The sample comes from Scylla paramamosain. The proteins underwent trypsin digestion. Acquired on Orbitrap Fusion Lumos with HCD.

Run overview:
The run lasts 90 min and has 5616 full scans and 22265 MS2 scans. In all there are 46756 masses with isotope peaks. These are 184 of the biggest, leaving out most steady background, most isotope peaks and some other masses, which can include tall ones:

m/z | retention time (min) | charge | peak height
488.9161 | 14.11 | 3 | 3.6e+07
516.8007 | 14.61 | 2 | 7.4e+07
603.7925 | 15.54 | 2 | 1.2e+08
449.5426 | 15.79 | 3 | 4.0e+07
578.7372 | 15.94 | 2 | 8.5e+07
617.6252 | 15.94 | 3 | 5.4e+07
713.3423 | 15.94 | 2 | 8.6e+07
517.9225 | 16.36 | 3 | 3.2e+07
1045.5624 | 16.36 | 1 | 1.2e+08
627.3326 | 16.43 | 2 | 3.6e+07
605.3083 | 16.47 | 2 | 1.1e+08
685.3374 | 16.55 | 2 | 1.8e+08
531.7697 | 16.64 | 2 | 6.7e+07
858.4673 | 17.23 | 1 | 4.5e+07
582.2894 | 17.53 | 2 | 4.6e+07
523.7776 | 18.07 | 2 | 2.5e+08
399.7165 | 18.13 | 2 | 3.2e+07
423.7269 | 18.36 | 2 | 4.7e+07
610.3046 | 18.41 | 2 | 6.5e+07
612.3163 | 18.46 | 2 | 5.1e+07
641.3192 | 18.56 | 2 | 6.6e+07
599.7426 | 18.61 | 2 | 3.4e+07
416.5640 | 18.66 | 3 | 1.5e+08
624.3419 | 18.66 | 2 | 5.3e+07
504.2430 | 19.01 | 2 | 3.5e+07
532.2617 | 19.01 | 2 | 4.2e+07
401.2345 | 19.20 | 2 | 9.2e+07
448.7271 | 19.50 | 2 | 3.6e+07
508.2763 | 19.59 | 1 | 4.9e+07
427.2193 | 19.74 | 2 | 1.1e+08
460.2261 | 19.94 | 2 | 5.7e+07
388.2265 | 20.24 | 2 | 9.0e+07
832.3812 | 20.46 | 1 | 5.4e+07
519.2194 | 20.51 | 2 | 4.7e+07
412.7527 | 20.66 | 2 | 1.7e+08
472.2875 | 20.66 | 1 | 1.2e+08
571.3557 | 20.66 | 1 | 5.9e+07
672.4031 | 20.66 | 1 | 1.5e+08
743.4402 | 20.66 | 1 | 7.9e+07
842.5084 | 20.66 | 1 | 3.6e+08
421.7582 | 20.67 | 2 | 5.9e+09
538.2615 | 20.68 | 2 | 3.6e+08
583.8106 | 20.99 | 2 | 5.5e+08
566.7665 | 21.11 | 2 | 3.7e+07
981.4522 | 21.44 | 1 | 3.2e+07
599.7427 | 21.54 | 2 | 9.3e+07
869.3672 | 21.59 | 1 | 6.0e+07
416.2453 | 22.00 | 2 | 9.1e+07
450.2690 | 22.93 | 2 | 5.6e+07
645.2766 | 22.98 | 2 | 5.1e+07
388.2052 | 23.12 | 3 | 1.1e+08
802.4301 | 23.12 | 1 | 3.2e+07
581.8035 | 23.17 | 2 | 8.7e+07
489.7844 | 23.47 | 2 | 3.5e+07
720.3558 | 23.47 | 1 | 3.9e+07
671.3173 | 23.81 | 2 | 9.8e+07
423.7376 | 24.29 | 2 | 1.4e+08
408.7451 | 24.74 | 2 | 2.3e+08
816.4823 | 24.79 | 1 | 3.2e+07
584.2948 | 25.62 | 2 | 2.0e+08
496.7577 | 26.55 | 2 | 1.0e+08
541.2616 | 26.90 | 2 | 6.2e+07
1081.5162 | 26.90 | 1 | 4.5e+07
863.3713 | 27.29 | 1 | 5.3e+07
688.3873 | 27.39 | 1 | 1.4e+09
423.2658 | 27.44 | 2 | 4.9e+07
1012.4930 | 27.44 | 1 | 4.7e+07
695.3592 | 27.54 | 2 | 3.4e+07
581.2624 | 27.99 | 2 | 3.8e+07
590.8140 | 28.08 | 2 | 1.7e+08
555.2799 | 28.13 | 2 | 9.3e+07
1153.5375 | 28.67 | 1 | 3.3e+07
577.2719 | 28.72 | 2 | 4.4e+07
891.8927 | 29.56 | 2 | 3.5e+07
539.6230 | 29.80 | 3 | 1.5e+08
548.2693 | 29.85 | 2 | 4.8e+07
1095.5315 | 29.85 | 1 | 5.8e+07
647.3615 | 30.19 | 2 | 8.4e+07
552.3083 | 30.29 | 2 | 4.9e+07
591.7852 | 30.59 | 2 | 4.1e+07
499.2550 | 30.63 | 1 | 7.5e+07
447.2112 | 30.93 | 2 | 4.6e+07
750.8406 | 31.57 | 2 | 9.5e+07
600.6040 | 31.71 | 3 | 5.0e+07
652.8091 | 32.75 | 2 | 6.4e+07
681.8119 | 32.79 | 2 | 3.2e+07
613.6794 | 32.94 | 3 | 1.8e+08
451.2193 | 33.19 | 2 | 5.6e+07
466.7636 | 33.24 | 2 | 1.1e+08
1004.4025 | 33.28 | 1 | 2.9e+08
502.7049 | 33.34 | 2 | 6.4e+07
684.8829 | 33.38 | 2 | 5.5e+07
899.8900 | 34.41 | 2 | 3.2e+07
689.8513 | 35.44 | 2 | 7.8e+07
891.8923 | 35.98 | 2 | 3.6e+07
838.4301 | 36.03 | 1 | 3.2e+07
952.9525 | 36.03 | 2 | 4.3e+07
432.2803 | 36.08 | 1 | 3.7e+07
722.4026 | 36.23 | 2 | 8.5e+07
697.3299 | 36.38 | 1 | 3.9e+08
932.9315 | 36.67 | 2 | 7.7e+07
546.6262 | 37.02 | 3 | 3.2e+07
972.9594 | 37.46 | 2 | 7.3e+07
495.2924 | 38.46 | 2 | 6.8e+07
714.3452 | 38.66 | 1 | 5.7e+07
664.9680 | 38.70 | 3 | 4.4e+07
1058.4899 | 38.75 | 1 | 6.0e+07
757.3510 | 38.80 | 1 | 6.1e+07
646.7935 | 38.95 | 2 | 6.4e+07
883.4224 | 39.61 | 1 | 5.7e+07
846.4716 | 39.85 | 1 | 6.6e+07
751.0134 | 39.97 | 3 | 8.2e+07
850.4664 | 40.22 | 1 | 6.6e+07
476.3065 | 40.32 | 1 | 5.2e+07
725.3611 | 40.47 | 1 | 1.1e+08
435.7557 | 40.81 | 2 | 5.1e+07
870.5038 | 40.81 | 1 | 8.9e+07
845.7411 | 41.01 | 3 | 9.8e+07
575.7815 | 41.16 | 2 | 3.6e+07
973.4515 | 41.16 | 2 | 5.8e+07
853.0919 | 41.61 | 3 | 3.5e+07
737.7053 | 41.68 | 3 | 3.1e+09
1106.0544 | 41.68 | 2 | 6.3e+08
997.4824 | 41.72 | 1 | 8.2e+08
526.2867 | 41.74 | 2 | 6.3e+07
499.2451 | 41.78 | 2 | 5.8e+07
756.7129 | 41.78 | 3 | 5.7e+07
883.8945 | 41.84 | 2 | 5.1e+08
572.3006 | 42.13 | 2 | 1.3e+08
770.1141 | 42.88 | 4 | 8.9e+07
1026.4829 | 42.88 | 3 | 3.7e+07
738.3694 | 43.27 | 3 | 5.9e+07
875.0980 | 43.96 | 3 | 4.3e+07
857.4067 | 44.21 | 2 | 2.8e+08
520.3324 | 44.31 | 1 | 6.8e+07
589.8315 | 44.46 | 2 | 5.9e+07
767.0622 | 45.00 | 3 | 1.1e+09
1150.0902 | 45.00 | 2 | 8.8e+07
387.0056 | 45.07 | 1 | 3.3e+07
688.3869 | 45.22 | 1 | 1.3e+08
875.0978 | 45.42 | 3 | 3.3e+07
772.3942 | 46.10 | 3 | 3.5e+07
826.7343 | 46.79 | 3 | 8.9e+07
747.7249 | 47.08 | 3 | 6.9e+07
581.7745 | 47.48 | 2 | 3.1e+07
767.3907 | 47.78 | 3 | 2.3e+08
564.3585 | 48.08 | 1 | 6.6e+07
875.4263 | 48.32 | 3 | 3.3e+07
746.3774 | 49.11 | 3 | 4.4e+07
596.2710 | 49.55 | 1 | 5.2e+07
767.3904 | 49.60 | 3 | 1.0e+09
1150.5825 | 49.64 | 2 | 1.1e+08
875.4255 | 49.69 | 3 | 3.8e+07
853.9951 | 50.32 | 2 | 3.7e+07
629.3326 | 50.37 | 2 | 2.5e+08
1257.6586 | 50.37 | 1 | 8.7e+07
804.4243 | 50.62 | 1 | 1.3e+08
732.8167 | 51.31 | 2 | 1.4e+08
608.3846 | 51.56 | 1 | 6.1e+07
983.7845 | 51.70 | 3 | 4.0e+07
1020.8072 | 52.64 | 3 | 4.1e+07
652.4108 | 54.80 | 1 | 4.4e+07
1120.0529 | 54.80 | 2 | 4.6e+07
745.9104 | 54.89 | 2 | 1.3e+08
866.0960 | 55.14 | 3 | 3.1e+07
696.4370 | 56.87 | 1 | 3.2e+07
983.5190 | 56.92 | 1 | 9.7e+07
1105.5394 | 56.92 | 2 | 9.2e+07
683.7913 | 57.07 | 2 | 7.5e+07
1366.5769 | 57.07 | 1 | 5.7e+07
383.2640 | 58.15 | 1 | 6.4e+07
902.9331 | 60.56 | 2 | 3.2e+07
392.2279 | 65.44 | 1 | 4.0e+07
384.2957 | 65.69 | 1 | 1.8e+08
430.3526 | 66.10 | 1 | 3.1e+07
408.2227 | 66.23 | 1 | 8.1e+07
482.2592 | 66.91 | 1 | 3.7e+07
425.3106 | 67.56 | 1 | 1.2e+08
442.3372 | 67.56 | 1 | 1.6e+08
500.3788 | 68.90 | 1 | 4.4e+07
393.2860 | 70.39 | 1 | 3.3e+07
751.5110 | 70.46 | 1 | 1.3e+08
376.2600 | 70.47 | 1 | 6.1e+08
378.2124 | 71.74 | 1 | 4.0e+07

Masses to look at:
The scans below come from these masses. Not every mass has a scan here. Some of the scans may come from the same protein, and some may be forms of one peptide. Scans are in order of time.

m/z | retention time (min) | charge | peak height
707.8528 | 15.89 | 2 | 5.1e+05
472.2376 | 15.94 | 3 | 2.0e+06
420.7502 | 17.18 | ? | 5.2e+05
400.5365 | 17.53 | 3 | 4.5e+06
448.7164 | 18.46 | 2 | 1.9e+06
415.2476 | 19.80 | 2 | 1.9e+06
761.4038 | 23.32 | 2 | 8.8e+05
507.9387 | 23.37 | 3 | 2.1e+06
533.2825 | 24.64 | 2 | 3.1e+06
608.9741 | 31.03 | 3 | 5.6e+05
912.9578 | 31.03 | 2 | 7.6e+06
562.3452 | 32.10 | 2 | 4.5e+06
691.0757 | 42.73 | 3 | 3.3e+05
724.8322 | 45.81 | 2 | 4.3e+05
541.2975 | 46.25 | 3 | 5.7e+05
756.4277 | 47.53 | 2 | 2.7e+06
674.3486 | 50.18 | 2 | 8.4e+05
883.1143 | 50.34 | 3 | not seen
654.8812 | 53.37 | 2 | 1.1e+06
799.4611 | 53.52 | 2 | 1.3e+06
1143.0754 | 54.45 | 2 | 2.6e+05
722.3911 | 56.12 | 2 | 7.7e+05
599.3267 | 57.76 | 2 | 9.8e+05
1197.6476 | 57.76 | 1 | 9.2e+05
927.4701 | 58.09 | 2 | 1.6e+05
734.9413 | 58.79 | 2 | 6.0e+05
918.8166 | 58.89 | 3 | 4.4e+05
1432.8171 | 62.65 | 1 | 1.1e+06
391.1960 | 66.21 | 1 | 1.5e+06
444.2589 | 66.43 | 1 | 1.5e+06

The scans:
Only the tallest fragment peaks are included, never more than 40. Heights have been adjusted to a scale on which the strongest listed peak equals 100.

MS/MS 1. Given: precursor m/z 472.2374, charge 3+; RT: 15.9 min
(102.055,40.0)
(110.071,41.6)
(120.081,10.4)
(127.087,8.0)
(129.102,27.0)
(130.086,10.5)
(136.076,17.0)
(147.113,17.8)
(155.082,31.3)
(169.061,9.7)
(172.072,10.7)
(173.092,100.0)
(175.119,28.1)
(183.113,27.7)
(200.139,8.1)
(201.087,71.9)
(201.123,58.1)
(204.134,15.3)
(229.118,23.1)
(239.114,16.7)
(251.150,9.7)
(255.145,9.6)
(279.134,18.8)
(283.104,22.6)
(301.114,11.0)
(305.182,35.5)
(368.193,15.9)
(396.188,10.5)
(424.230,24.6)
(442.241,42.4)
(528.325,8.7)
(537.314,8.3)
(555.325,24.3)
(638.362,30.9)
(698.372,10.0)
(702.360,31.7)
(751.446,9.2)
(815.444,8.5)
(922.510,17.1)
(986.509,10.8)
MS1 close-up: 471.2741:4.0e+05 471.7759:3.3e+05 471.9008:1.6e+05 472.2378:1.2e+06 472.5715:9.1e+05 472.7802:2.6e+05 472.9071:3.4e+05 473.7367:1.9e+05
Top candidate: AEVEGNIM(ox)IHTGK
Certainty: 0.99
Assignments:
ion	m/z
y(1) +K	147.113
y(2) +G	204.134
y(3) +T	305.182
y(4) +H	442.241
y(5) +I	555.325
y(6) +M(ox)	702.360
y(7) +I	815.444
y(9) +GN	986.509
b(2) +AE	201.087
y(1)-H2O	129.102
y(1)-NH3	130.086
y(4)-H2O	424.230
y(5)-H2O	537.314
y(6)-CH4SO	638.362
y(7)-CH4SO	751.446
y(9)-CH4SO	922.510
a(2)	173.092
int GN	172.072
int EV-CO	201.123
int EV	229.118
int HT	239.114
int IH	251.150
int EGN-H2O	283.104
int EGN	301.114
immonium E	102.055
immonium H	110.071

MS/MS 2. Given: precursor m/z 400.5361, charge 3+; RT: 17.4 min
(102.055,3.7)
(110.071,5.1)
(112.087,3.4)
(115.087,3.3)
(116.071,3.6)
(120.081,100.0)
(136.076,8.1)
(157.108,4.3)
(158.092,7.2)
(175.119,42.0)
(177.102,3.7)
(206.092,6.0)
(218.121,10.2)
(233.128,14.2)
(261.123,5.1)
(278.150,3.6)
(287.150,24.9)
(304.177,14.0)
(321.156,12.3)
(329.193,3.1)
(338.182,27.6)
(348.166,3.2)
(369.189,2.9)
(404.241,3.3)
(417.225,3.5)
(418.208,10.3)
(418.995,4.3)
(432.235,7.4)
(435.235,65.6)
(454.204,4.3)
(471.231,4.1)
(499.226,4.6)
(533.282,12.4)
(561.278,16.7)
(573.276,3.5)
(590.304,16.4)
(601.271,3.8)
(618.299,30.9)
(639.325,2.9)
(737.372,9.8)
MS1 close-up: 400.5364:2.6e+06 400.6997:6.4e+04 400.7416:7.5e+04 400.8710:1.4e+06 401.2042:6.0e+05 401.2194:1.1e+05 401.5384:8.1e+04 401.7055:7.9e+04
Top candidate: FRQEGFPYR
Certainty: 0.99
Assignments:
ion	m/z
y(1) +R	175.119
y(2) +Y	338.182
y(3) +P	435.235
y(3)²⁺	218.121
y(5) +GF	639.325
b(2) +FR	304.177
b(3) +Q	432.235
b(4) +E	561.278
b(5) +G	618.299
y(1)-H2O	157.108
y(1)-NH3	158.092
y(2)-NH3	321.156
y(3)-H2O	417.225
y(3)-NH3	418.208
b(2)-NH3	287.150
b(5)-NH3	601.271
a(3)	404.241
a(4)	533.282
a(5)	590.304
int PY-CO	233.128
int PY	261.123
int RQEG	471.231
immonium E	102.055
immonium R-NH3	112.087
immonium F	120.081
immonium Y	136.076

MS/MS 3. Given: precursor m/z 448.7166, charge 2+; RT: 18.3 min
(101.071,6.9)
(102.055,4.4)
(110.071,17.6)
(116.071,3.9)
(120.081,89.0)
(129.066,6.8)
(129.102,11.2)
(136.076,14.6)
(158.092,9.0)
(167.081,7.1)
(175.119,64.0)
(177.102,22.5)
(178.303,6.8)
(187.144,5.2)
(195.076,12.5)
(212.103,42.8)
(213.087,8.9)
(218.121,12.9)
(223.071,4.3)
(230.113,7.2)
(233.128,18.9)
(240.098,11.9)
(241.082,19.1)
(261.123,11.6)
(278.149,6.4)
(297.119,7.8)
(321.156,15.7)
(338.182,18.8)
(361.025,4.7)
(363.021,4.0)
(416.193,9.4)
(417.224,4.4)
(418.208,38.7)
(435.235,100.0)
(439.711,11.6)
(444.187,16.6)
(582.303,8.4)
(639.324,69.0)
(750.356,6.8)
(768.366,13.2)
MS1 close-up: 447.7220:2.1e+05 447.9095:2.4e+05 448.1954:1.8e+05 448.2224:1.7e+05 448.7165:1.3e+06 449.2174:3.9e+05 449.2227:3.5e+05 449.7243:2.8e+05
Against scan 2, the neutral mass is about 303.17 Da lighter. Recurring here: scan 2's y(1), y(2), y(3) and y(5).
Top candidate: QEGFPYR
Certainty: 0.99
Assignments:
ion	m/z
y(1) +R	175.119
y(2) +Y	338.182
y(3) +P	435.235
y(4) +F	582.303
y(5) +G	639.324
y(6) +E	768.366
y(1)-NH3	158.092
y(2)-NH3	321.156
y(3)-H2O	417.224
y(3)-NH3	418.208
y(6)-H2O	750.356
b(2)-H2O	240.098
b(2)-NH3	241.082
b(3)-H2O	297.119
b(4)-H2O	444.187
a(1)	101.071
a(2)	230.113
prec-H2O²⁺	439.711
int PY-CO	233.128
int PY	261.123
immonium E	102.055
immonium F	120.081
immonium Y	136.076

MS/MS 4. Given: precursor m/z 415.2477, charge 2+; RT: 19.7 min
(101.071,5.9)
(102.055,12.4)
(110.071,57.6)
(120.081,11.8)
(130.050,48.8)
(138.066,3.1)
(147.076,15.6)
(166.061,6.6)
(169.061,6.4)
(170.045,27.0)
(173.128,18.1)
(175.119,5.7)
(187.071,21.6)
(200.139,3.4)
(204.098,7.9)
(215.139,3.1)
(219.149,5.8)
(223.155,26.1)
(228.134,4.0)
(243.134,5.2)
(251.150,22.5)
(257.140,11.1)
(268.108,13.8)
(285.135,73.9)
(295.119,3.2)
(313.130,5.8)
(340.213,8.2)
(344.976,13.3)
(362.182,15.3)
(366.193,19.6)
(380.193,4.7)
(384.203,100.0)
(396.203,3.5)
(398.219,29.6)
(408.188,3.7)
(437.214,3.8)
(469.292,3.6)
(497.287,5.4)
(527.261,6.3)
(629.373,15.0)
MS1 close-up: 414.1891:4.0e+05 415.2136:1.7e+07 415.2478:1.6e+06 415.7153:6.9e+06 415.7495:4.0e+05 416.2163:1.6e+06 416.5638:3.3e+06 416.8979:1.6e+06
Top candidate: TVNLNIR
Certainty: 0.30
Alternative assignments: none of these - 0.70
Assignments:
ion	m/z
y(1) +R	175.119
y(5)	629.373
a(2)	173.128

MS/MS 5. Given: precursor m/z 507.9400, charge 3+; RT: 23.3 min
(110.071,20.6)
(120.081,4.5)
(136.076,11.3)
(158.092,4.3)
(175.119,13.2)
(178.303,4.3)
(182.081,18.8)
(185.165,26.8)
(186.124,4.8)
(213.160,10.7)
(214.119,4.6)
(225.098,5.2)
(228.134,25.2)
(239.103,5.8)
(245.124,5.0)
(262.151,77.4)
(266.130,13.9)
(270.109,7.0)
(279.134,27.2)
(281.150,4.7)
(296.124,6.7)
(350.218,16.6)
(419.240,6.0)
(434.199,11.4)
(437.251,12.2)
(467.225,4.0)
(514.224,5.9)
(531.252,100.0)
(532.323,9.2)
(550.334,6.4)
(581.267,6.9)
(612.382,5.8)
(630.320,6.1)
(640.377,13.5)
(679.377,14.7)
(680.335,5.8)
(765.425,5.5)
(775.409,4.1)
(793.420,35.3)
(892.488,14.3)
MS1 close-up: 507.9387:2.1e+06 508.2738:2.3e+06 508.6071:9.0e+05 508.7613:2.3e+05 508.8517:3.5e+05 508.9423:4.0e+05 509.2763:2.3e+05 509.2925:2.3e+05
Top candidate: VLHSIENVVPGDSR
Certainty: 0.99
Assignments:
ion	m/z
y(1) +R	175.119
y(2) +S	262.151
y(4) +GD	434.199
y(5) +P	531.252
y(5)²⁺	266.130
y(6) +V	630.320
b(2) +VL	213.160
b(3) +H	350.218
b(4) +S	437.251
b(5) +I	550.334
b(6) +E	679.377
b(7) +N	793.420
b(8) +V	892.488
y(1)-NH3	158.092
y(2)-NH3	245.124
y(5)-NH3	514.224
b(4)-H2O	419.240
b(5)-H2O	532.323
b(7)-H2O	775.409
a(2)	185.165
a(7)	765.425
int NV-CO	186.124
int NV	214.119
int HS	225.098
int PGD	270.109
int HSIE	467.225
immonium H	110.071

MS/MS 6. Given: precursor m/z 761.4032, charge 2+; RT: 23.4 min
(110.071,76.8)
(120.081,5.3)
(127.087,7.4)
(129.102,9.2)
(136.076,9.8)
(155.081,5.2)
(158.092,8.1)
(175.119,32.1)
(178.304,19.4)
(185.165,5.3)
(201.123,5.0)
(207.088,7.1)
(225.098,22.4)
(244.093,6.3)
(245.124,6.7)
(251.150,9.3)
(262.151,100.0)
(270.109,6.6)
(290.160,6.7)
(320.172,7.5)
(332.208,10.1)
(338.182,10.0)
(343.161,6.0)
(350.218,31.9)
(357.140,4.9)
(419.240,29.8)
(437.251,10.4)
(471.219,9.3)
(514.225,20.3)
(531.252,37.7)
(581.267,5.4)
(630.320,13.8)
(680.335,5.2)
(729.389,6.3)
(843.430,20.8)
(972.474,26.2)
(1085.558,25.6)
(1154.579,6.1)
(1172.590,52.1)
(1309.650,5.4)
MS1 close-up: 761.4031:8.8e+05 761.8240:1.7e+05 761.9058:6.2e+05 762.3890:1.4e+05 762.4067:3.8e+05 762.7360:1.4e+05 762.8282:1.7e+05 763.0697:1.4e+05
Same neutral mass as scan 5, in a different charge state and at about the same time. Recurring here: scan 5's b(3), b(4), y(1), y(2), y(5) and y(6).
Top candidate: VLHSIENVVPGDSR
Certainty: 0.99
Assignments:
ion	m/z
y(1) +R	175.119
y(2) +S	262.151
y(5) +PGD	531.252
y(6) +V	630.320
y(7) +V	729.389
y(8) +N	843.430
y(9) +E	972.474
y(10) +I	1085.558
y(11) +S	1172.590
y(12) +H	1309.650
b(3) +VLH	350.218
b(4) +S	437.251
y(1)-NH3	158.092
y(2)-NH3	245.124
y(5)-NH3	514.225
y(11)-H2O	1154.579
b(3)-H2O	332.208
b(4)-H2O	419.240
a(2)	185.165
int PG-CO	127.087
int PG	155.081
int SI	201.123
int HS-H2O	207.088
int HS	225.098
int EN	244.093
int LH	251.150
int PGD	270.109
int LHS-H2O	320.172
int LHS	338.182
int ENV	343.161
int PGDS	357.140
immonium H	110.071

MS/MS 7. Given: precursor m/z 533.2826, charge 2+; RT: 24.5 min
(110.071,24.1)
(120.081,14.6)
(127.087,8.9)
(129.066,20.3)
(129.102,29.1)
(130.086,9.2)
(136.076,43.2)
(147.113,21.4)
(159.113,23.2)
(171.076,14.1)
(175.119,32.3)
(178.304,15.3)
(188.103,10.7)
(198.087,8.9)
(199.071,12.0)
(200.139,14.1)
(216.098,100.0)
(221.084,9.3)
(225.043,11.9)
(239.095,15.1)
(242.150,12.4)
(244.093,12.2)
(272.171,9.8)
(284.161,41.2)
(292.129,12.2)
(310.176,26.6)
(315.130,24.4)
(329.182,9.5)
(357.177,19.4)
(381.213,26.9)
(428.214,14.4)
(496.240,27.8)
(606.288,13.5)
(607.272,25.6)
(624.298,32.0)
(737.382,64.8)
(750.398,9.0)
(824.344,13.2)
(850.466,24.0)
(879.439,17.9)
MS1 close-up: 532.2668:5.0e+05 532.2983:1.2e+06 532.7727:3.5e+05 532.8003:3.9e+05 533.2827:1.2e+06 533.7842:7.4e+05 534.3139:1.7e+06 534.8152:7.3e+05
Top candidate: TNILQDAYK
Certainty: 0.99
Assignments:
ion	m/z
y(1) +K	147.113
y(2) +Y	310.176
y(3) +A	381.213
y(4) +D	496.240
y(5) +Q	624.298
y(6) +L	737.382
y(7) +I	850.466
b(2) +TN	216.098
b(3) +I	329.182
y(1)-H2O	129.102
y(1)-NH3	130.086
y(5)-H2O	606.288
y(5)-NH3	607.272
b(2)-H2O	198.087
b(2)-NH3	199.071
a(2)	188.103
int LQ	242.150
int QD	244.093
int QDA	315.130
int LQD	357.177
int LQDA	428.214
immonium Y	136.076

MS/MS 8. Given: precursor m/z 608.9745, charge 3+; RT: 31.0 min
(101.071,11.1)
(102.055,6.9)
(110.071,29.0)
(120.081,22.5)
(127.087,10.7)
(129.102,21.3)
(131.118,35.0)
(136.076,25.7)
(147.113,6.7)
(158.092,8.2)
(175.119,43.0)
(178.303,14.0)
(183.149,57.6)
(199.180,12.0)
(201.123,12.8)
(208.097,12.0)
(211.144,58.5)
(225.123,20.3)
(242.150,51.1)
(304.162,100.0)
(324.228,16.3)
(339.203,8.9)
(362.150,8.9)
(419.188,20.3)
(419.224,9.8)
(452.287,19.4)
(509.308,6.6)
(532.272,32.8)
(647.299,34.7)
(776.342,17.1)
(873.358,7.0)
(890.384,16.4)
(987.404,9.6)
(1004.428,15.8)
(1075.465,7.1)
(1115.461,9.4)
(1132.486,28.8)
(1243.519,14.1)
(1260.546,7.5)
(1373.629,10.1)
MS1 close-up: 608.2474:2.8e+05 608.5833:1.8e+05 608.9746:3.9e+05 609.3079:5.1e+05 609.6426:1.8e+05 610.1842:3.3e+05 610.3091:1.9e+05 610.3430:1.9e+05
Top candidate: LQPIIQGANNEDIDER
Certainty: 0.99
Assignments:
ion	m/z
y(1) +R	175.119
y(2) +E	304.162
y(3) +D	419.188
y(4) +I	532.272
y(5) +D	647.299
y(6) +E	776.342
y(7) +N	890.384
y(8) +N	1004.428
y(9) +A	1075.465
y(10) +G	1132.486
y(11) +Q	1260.546
y(12) +I	1373.629
b(2) +LQ	242.150
b(3) +P	339.203
b(4) +I	452.287
y(1)-NH3	158.092
y(7)-NH3	873.358
y(8)-NH3	987.404
y(10)-NH3	1115.461
y(11)-NH3	1243.519
b(2)-NH3	225.123
int PI-CO	183.149
int PI	211.144
int PII	324.228
int PIIQG	509.308
immonium Q	101.071
immonium E	102.055

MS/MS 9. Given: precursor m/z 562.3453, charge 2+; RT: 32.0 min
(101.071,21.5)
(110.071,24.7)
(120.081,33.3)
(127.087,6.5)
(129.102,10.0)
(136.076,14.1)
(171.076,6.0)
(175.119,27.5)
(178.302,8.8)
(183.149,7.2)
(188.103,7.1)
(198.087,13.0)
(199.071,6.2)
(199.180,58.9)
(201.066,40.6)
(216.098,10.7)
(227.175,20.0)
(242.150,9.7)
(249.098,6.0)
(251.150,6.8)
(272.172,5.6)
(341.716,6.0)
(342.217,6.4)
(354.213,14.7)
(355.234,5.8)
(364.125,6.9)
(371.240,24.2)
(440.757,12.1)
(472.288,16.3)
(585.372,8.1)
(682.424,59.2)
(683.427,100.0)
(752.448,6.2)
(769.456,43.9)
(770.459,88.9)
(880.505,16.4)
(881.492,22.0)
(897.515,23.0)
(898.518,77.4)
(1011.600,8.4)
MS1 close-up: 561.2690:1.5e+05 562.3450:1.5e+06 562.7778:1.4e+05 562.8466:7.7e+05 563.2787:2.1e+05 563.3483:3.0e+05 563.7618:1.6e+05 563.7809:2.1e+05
Top candidate: LLQSPLTPVR
Certainty: 0.99
Assignments:
ion	m/z
y(1) +R	175.119
y(3) +PV	371.240
y(4) +T	472.288
y(5) +L	585.372
y(6) +P	682.424
y(6)²⁺	341.716
y(7) +S	769.456
y(8) +Q	897.515
b(2) +LL	227.175
b(3) +Q	355.234
y(3)-NH3	354.213
a(2)	199.180
immonium Q	101.071

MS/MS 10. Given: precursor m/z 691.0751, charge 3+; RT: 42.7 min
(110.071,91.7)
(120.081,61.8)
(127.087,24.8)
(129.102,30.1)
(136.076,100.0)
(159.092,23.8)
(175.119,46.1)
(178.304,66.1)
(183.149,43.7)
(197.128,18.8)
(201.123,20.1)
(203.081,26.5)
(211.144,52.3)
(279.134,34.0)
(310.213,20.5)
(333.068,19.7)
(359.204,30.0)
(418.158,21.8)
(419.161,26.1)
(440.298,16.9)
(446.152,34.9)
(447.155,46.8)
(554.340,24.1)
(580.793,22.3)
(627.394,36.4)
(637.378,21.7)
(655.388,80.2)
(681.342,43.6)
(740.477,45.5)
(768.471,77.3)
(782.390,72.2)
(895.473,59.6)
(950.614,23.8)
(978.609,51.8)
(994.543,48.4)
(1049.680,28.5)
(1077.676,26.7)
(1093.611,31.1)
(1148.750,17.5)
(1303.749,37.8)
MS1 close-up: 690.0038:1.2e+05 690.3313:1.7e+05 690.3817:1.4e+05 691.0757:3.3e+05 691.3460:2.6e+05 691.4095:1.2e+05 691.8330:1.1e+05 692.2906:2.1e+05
Top candidate: RGIINTIPLVVLTGQHPSR
Certainty: 0.99
Assignments:
ion	m/z
y(1) +R	175.119
y(3) +PS	359.204
y(6) +GQH	681.342
y(7) +T	782.390
y(8) +L	895.473
y(9) +V	994.543
y(10) +V	1093.611
y(12) +PL	1303.749
b(4)	440.298
b(5) +N	554.340
b(6) +T	655.388
b(7) +I	768.471
b(9) +PL	978.609
b(10) +V	1077.676
b(6)-H2O	637.378
a(6)	627.394
a(7)	740.477
a(9)	950.614
a(10)	1049.680
int IP-CO	183.149
int IP	211.144
int PLV	310.213
immonium H	110.071

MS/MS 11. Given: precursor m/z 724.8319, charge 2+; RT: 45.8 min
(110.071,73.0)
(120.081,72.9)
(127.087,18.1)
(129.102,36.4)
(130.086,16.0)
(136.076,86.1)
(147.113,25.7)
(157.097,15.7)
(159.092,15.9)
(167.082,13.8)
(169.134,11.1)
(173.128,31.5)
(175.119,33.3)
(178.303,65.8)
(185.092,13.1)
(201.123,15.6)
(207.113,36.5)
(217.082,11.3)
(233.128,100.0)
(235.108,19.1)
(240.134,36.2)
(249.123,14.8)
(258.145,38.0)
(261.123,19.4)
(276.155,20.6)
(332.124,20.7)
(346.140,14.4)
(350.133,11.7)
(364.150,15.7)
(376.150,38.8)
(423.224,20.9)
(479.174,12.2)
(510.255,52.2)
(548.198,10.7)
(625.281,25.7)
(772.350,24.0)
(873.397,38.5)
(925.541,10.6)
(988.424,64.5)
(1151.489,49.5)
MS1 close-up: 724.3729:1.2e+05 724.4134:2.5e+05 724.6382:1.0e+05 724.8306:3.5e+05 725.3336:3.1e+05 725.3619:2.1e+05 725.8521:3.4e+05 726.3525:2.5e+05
Top candidate: LSPYDTFDSFEK
Certainty: 0.99
Assignments:
ion	m/z
y(1) +K	147.113
y(2) +E	276.155
y(3) +F	423.224
y(4) +S	510.255
y(5) +D	625.281
y(6) +F	772.350
y(7) +T	873.397
y(8) +D	988.424
y(9) +Y	1151.489
b(2) +LS	201.123
y(1)-H2O	129.102
y(1)-NH3	130.086
y(2)-H2O	258.145
a(2)	173.128
int SP-CO	157.097
int SP-H2O	167.082
int SP	185.092
int SF-CO	207.113
int DT	217.082
int PY-CO	233.128
int SF	235.108
int TF	249.123
int PY	261.123
int FDS-H2O	332.124
int DTF-H2O	346.140
int FDS	350.133
int DTF	364.150
int PYD	376.150
int DTFD	479.174
immonium F	120.081
immonium Y	136.076

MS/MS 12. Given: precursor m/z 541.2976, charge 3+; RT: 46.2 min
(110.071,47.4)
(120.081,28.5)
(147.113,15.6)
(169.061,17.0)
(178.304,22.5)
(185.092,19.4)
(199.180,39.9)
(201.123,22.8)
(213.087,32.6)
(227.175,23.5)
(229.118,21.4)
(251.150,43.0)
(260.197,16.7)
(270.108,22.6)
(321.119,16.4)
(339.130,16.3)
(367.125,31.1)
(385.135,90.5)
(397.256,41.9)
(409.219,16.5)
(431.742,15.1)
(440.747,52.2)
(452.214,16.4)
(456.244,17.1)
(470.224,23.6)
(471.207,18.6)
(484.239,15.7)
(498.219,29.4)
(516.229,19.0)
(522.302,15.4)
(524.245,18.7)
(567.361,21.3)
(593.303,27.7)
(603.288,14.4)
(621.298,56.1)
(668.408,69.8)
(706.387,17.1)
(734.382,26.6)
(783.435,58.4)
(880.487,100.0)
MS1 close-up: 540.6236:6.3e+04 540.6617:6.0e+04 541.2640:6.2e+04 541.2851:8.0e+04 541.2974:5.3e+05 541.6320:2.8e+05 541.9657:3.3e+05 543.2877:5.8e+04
Top candidate: EGTDLLLPDTGLHLK
Certainty: 0.99
Assignments:
ion	m/z
y(1) +K	147.113
y(2) +L	260.197
y(3) +H	397.256
y(5) +GL	567.361
y(6) +T	668.408
y(7) +D	783.435
y(8) +P	880.487
y(8)²⁺	440.747
b(5)	516.229
y(8)-H2O²⁺	431.742
b(2)-H2O	169.061
b(3)-H2O	270.108
b(4)-H2O	385.135
b(5)-H2O	498.219
int PD-CO	185.092
int LL-CO	199.180
int DL-CO	201.123
int PD	213.087
int LL	227.175
int DL	229.118
int LH	251.150
int TGLH	409.219
int PDTGL	484.239
int PDTGLH	621.298
immonium H	110.071

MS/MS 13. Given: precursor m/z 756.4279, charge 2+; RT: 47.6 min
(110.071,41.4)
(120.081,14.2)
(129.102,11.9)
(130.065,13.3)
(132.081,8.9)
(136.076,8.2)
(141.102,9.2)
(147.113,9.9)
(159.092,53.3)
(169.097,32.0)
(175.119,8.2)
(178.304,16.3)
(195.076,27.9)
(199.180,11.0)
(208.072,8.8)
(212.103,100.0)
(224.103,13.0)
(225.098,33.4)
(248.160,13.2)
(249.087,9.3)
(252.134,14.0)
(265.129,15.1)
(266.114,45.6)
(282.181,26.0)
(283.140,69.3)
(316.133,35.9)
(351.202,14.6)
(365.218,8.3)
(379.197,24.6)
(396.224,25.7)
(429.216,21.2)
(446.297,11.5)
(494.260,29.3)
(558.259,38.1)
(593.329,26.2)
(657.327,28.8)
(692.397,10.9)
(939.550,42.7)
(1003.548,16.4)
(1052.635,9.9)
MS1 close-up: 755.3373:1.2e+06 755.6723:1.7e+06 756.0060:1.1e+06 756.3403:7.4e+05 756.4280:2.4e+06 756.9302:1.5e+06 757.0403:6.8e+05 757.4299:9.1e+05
Top candidate: NPALLPAM(ox)LEVVTK
Certainty: 0.99
Assignments:
ion	m/z
y(1) +K	147.113
y(2) +T	248.160
y(4) +VV	446.297
y(9)	1003.548
b(2) +NP	212.103
b(3) +A	283.140
b(4) +L	396.224
y(1)-H2O	129.102
y(9)-CH4SO	939.550
y(10)-CH4SO	1052.635
b(2)-NH3	195.076
b(3)-H2O	265.129
b(3)-NH3	266.114
b(4)-NH3	379.197
int PAL	282.181
int PAM(ox)	316.133
int LPAM(ox)	429.216
int PAM(ox)LE	558.259
int PAM(ox)LEV	657.327

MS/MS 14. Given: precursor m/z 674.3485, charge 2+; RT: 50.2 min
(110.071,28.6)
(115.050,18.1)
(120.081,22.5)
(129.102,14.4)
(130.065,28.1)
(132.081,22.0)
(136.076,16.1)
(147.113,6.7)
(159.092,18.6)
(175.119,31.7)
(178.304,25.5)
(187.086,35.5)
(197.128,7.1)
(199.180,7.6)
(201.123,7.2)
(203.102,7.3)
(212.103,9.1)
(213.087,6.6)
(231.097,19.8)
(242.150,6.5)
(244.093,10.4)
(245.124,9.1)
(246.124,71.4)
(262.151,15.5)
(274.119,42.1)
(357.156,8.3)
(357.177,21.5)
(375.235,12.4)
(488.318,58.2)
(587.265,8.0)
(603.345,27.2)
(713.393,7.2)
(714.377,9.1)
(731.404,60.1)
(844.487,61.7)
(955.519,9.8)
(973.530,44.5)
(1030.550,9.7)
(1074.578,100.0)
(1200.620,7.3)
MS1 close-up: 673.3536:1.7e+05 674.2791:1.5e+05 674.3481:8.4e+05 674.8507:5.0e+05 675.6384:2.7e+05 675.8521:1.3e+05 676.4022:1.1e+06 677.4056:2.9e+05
Top candidate: SWTEIQDIISR
Certainty: 0.99
Assignments:
ion	m/z
y(1) +R	175.119
y(2) +S	262.151
y(3) +I	375.235
y(4) +I	488.318
y(5) +D	603.345
y(6) +Q	731.404
y(7) +I	844.487
y(8) +E	973.530
y(9) +T	1074.578
b(2) +SW	274.119
y(2)-NH3	245.124
y(6)-H2O	713.393
y(6)-NH3	714.377
y(8)-H2O	955.519
b(3)-H2O	357.156
a(2)	246.124
int IS	201.123
int TE-CO	203.102
int TE-H2O	213.087
int TE	231.097
int IQ	242.150
int QD	244.093
int IQD	357.177
immonium W	159.092

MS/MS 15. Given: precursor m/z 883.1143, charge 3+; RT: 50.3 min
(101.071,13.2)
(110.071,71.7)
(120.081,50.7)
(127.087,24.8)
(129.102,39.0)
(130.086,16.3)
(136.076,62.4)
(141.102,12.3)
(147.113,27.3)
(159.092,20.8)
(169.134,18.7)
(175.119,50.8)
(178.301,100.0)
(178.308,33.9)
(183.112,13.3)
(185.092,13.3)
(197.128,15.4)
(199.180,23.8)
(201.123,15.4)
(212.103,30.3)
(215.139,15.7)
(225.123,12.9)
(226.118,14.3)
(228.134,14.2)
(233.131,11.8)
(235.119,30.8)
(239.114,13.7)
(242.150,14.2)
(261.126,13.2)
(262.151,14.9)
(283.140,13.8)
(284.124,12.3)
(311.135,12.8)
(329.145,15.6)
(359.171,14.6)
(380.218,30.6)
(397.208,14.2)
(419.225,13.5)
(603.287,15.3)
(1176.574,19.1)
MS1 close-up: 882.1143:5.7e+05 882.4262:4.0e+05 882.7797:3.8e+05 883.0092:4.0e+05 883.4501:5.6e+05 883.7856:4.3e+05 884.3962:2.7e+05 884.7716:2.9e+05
Top candidate: no reliable match

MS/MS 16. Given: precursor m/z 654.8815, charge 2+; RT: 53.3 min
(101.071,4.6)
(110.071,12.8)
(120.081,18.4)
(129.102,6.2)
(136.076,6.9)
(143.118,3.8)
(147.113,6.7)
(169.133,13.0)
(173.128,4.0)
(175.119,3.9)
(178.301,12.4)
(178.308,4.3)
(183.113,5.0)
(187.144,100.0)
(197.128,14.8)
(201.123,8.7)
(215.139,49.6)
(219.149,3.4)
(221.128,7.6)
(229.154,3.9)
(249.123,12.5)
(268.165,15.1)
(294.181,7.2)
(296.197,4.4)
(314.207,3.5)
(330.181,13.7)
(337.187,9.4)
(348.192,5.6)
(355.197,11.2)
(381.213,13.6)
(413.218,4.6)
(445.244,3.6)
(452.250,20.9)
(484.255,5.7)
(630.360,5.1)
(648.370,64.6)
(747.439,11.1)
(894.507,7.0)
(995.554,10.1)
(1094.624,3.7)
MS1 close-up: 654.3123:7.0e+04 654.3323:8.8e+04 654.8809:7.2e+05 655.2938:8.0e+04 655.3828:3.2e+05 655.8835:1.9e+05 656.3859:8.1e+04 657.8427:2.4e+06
Top candidate: TLVTFVPVASFK
Certainty: 0.99
Assignments:
ion	m/z
y(1) +K	147.113
y(2) +F	294.181
y(3) +S	381.213
y(4) +A	452.250
y(6) +PV	648.370
y(7) +V	747.439
y(8) +F	894.507
y(9) +T	995.554
y(10) +V	1094.624
b(2) +TL	215.139
b(3) +V	314.207
y(1)-H2O	129.102
y(6)-H2O	630.360
b(2)-H2O	197.128
b(3)-H2O	296.197
a(2)	187.144
int VT-CO	173.128
int VT-H2O	183.113
int VT	201.123
int TF-CO	221.128
int TF	249.123
int PVA	268.165
int VTF-H2O	330.181
int VTF	348.192
int PVAS	355.197
int TFVP	445.244
immonium F	120.081

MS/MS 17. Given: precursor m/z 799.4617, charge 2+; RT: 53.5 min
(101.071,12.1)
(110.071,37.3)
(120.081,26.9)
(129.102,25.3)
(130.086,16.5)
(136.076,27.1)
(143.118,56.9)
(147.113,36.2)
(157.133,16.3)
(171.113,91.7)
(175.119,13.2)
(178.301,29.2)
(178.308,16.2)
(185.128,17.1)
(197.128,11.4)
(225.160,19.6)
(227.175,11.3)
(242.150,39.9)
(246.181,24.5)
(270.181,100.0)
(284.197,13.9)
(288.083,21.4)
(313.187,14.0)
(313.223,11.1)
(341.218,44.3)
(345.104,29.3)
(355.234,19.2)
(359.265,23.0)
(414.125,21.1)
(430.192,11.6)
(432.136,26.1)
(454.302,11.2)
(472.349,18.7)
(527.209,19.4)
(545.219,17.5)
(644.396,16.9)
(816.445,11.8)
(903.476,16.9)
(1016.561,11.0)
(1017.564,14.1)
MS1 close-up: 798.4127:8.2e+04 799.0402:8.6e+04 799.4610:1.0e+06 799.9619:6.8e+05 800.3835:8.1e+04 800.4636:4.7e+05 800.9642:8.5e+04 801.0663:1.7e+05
Top candidate: AVVALQLSGN(deam)GDILVK
Certainty: 0.98
Assignments:
ion	m/z
y(1) +K	147.113
y(2) +V	246.181
y(3) +L	359.265
y(4) +I	472.349
y(6) +GD	644.396
y(8) +GN(deam)	816.445
y(9) +S	903.476
y(10) +L	1016.561
b(2) +AV	171.113
b(3) +V	270.181
b(4) +A	341.218
b(5) +L	454.302
y(1)-H2O	129.102
y(1)-NH3	130.086
a(2)	143.118
a(4)	313.223
int AL-CO	157.133
int AL	185.128
int IL	227.175
int LQ	242.150
int VAL	284.197
int N(deam)GD	288.083
int ALQ	313.187
int GN(deam)GD	345.104
int LQL	355.234
immonium Q	101.071
y(10) M+1	1017.564

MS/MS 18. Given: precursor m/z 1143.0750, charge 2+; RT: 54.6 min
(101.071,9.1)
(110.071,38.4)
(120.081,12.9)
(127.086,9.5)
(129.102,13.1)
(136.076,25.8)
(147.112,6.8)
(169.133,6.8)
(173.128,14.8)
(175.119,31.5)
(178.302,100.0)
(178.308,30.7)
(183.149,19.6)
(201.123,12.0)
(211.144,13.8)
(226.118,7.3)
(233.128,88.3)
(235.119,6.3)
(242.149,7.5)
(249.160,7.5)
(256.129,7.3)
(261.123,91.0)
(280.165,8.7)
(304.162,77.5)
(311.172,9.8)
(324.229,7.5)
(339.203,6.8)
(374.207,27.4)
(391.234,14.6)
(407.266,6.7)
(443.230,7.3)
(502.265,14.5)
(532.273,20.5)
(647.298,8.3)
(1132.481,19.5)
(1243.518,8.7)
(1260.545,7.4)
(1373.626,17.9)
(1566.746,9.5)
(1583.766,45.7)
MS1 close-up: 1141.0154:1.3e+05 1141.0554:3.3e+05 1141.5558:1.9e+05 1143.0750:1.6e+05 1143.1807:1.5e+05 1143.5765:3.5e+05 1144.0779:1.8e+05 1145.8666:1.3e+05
Relative to scan 8, the neutral mass is about 460.23 Da heavier. The peaks in common include scan 8's y(1), y(2), y(4), y(5), y(10), y(11) and y(12).
Top candidate: SIPYLQPIIQGANNEDIDER
Certainty: 0.90
Assignments:
ion	m/z
y(1) +R	175.119
y(2) +E	304.162
y(4) +ID	532.273
y(5) +D	647.298
y(10)	1132.481
y(11) +Q	1260.545
y(12) +I	1373.626
y(14) +PI	1583.766
b(2) +SI	201.123
y(11)-NH3	1243.518
y(14)-NH3	1566.746
b(3)-H2O	280.165
b(4)-H2O	443.230
a(2)	173.128
int PII	324.229
int LQP	339.203
int IPY	374.207
int PYLQ	502.265
immonium Q	101.071
immonium Y	136.076

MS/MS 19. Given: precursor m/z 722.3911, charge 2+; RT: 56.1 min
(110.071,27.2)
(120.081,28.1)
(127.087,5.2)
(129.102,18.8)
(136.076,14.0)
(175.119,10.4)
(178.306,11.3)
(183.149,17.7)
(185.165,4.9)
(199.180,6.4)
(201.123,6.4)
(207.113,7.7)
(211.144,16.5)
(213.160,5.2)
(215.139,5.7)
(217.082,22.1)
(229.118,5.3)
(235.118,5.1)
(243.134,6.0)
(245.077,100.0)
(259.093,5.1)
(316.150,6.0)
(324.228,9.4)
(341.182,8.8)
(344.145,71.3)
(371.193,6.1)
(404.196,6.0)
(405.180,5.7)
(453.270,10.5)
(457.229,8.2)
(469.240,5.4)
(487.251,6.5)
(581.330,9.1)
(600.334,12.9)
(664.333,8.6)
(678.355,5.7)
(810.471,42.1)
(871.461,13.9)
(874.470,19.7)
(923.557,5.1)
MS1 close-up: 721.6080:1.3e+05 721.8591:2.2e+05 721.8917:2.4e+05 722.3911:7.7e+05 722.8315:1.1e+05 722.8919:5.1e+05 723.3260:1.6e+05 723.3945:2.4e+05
Top candidate: DEVLIPILEQM(ox)K
Certainty: 0.90
Assignments:
ion	m/z
y(5)	664.333
y(7) +PI	874.470
b(2) +DE	245.077
b(3) +V	344.145
b(4) +L	457.229
y(1)-H2O	129.102
y(3)-H2O	404.196
y(3)-NH3	405.180
y(4)-CH4SO	487.251
y(5)-CH4SO	600.334
y(7)-CH4SO	810.471
y(8)-CH4SO	923.557
a(2)	217.082
a(3)	316.150
int IP-CO	183.149
int VL-CO	185.165
int EV-CO	201.123
int IP	211.144
int VL	213.160
int LE-CO	215.139
int EV	229.118
int LE	243.134
int LIP	324.228
int LEQ	371.193
int PILE	453.270
int PILEQ	581.330

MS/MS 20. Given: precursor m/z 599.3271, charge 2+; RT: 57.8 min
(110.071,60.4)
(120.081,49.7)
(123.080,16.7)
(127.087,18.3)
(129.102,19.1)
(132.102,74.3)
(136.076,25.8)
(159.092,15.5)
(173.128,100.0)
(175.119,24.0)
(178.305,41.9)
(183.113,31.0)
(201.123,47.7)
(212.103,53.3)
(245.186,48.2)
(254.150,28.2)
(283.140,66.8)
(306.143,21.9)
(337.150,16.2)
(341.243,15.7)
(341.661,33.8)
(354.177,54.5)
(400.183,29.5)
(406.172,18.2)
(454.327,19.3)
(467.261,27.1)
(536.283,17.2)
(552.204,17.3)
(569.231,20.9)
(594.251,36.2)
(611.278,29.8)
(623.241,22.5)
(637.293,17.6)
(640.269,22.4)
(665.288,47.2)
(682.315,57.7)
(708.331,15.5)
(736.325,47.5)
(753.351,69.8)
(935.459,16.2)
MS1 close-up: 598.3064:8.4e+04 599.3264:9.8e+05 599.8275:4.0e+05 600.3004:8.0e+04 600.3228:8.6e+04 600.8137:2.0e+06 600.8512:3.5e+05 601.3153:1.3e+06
Top candidate: IGDNPNAALSLL
Certainty: 0.99
Assignments:
ion	m/z
y(1) +L	132.102
y(2) +L	245.186
b(4)	400.183
b(6) +PN	611.278
b(7) +A	682.315
b(8) +A	753.351
b(6)-NH3	594.251
b(7)-NH3	665.288
b(8)-NH3	736.325
b(10)-H2O	935.459
int PNA	283.140
int PNAA	354.177
int PNAAL	467.261

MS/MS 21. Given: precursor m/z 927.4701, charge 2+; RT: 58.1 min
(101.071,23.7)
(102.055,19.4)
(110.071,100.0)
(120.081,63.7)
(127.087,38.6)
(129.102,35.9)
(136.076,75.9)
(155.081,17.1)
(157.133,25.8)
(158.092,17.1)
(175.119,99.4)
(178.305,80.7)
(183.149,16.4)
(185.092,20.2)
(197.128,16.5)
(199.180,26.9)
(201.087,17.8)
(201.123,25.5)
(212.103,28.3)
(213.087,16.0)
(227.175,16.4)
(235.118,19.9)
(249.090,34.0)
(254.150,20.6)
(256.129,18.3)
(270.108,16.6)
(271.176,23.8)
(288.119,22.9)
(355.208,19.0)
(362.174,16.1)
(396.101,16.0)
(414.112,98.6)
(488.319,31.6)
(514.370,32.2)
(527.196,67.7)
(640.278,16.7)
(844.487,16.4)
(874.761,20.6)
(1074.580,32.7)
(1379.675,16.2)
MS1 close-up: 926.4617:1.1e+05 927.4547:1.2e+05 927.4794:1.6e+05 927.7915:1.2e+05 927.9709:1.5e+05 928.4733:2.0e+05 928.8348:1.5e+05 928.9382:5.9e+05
Compared with scan 14, the neutral mass is about 506.24 Da heavier. Shared peaks include scan 14's y(1), y(4), y(7) and y(9).
Top candidate: M(ox)TILSW(diox)TEIQDIISR
Certainty: 0.85
Alternative assignments: none of these - 0.15
Assignments:
ion	m/z
y(1) +R	175.119
y(4) +IIS	488.319
y(7) +IQD	844.487
y(9) +TE	1074.580
y(11) +SW(diox)	1379.675
b(2) +M(ox)T	249.090
b(3) +I	362.174
y(1)-NH3	158.092
b(2)-CH4SO	185.092
immonium Q	101.071
immonium E	102.055

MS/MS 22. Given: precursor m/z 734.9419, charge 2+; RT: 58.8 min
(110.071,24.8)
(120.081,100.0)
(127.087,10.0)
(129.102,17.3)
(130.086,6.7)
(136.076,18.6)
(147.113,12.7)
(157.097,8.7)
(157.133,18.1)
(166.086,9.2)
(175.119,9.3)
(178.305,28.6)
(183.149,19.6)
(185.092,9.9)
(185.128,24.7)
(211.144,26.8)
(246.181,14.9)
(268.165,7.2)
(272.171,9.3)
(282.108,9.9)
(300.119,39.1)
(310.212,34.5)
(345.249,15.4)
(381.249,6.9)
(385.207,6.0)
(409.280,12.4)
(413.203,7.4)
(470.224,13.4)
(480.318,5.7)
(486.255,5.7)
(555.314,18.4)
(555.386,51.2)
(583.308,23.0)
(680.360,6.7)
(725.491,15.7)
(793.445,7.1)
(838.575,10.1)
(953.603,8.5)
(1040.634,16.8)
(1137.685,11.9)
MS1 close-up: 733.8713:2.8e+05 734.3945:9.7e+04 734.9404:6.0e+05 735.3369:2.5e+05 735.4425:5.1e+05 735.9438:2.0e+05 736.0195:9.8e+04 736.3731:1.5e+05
Top candidate: LAFPSDLGLPIVVK
Certainty: 0.99
Assignments:
ion	m/z
y(1) +K	147.113
y(2) +V	246.181
y(3) +V	345.249
y(5) +PI	555.386
y(7) +GL	725.491
y(8) +L	838.575
y(9) +D	953.603
y(10) +S	1040.634
y(11) +P	1137.685
b(2) +LA	185.128
y(1)-H2O	129.102
y(1)-NH3	130.086
a(2)	157.133
int PS-CO	157.097
int LP-CO	183.149
int PS	185.092
int LP	211.144
int GLP	268.165
int PSD-H2O	282.108
int PSD	300.119
int PIV	310.212
int LGLP	381.249
int PIVV	409.280
int PSDL	413.203
int PSDLG	470.224
int PSDLGL	583.308
immonium F	120.081

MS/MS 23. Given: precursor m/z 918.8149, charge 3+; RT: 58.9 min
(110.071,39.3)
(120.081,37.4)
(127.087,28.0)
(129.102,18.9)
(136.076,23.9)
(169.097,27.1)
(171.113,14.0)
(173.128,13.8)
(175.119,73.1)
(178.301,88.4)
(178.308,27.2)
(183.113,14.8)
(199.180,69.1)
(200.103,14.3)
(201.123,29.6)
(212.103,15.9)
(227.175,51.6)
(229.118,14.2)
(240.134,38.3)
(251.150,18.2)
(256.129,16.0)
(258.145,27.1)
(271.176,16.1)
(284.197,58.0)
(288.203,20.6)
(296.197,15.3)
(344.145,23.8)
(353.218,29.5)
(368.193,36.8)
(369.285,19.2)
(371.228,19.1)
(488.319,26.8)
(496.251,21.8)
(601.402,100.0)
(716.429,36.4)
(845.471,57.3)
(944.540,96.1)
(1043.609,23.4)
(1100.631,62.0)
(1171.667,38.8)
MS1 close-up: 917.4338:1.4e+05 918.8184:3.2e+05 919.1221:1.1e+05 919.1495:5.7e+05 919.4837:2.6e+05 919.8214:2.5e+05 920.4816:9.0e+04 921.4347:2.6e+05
Top candidate: LLGLSPAAQQVEDN(deam)MAGVLEDLSIIR isolated at M+1
Certainty: 0.55
Alternative assignments: LLGLSPAAQ(deam)QVEDNMAGVLEDLSIIR isolated at M+1 - 0.15; LLGLSPAAQQ(deam)VEDNMAGVLEDLSIIR isolated at M+1 - 0.15; none of these - 0.15
Assignments, assuming the first:
ion	m/z
y(1) +R	175.119
y(2) +I	288.203
y(4) +SI	488.319
y(5) +L	601.402
y(6) +D	716.429
y(7) +E	845.471
b(2) +LL	227.175
b(3) +G	284.197
y(2)-NH3	271.176
a(2)	199.180
int PAA	240.134
int SPA	256.129
int GLS	258.145
int VED	344.145
int PAAQ	368.193
int LGLS	371.228
int PAAQQ	496.251

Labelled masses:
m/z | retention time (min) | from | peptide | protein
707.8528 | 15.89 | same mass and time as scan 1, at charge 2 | AEVEGNIM(ox)IHTGK | Clotting protein (A0A3G1VUM8)
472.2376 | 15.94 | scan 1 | AEVEGNIM(ox)IHTGK | Clotting protein (A0A3G1VUM8)
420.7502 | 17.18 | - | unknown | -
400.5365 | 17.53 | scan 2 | FRQEGFPYR | Clotting protein (A0A3G1VUM8)
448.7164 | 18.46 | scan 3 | QEGFPYR | Clotting protein (A0A3G1VUM8)
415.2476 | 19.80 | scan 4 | TVNLNIR (only a guess) | Clotting protein (A0A3G1VUM8), if the peptide is right
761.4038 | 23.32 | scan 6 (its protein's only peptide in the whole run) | VLHSIENVVPGDSR | Complex I-B17 (A0AAW0TQR1) (rests on one peptide)
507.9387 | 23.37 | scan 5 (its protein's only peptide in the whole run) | VLHSIENVVPGDSR | Complex I-B17 (A0AAW0TQR1) (rests on one peptide)
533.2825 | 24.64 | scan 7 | TNILQDAYK | Clotting protein (A0A3G1VUM8)
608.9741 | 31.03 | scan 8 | LQPIIQGANNEDIDER | Clotting protein (A0A3G1VUM8)
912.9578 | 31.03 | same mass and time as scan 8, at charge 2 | LQPIIQGANNEDIDER | Clotting protein (A0A3G1VUM8)
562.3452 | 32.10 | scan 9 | LLQSPLTPVR | Clotting protein (A0A3G1VUM8)
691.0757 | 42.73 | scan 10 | RGIINTIPLVVLTGQHPSR | Clotting protein (A0A3G1VUM8)
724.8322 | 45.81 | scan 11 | LSPYDTFDSFEK | Clotting protein (A0A3G1VUM8)
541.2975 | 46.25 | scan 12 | EGTDLLLPDTGLHLK | Clotting protein (A0A3G1VUM8)
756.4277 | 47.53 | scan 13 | NPALLPAM(ox)LEVVTK | Clotting protein (A0A3G1VUM8)
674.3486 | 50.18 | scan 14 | SWTEIQDIISR | Clotting protein (A0A3G1VUM8)
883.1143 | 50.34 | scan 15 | unknown | -
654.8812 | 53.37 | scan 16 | TLVTFVPVASFK | Large ribosomal subunit protein eL31 (A0AAW0UCP5)
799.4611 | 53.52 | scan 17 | AVVALQLSGN(deam)GDILVK | Clotting protein (A0A3G1VUM8)
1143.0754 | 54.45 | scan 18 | SIPYLQPIIQGANNEDIDER | Clotting protein (A0A3G1VUM8)
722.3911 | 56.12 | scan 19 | DEVLIPILEQM(ox)K | Clotting protein (A0A3G1VUM8)
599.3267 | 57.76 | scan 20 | IGDNPNAALSLL | Clotting protein (A0A3G1VUM8)
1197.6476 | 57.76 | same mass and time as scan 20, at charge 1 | IGDNPNAALSLL | Clotting protein (A0A3G1VUM8)
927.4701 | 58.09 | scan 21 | M(ox)TILSW(diox)TEIQDIISR | Clotting protein (A0A3G1VUM8)
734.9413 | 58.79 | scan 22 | LAFPSDLGLPIVVK | Clotting protein (A0A3G1VUM8)
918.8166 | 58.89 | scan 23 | LLGLSPAAQQVEDN(deam)MAGVLEDLSIIR isolated at M+1 (uncertain) | Clotting protein (A0A3G1VUM8)
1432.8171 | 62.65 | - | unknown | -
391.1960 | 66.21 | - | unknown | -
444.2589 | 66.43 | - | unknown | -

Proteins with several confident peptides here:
- Scans 1, 2, 3, 7, 8, 9, 10, 11, 12, 13, 14, 17, 18, 19, 20, 21, 22 and 23: 18 peptides of Clotting protein (A0A3G1VUM8). These scans cover residues 51-66, 84-92, 132-150, 291-303, 356-381, 403-417, 438-449, 462-497, 560-579, 748-756, 846-859, 985-999 and 1349-1360 of its 1537 residues. Scan 4 may belong here too.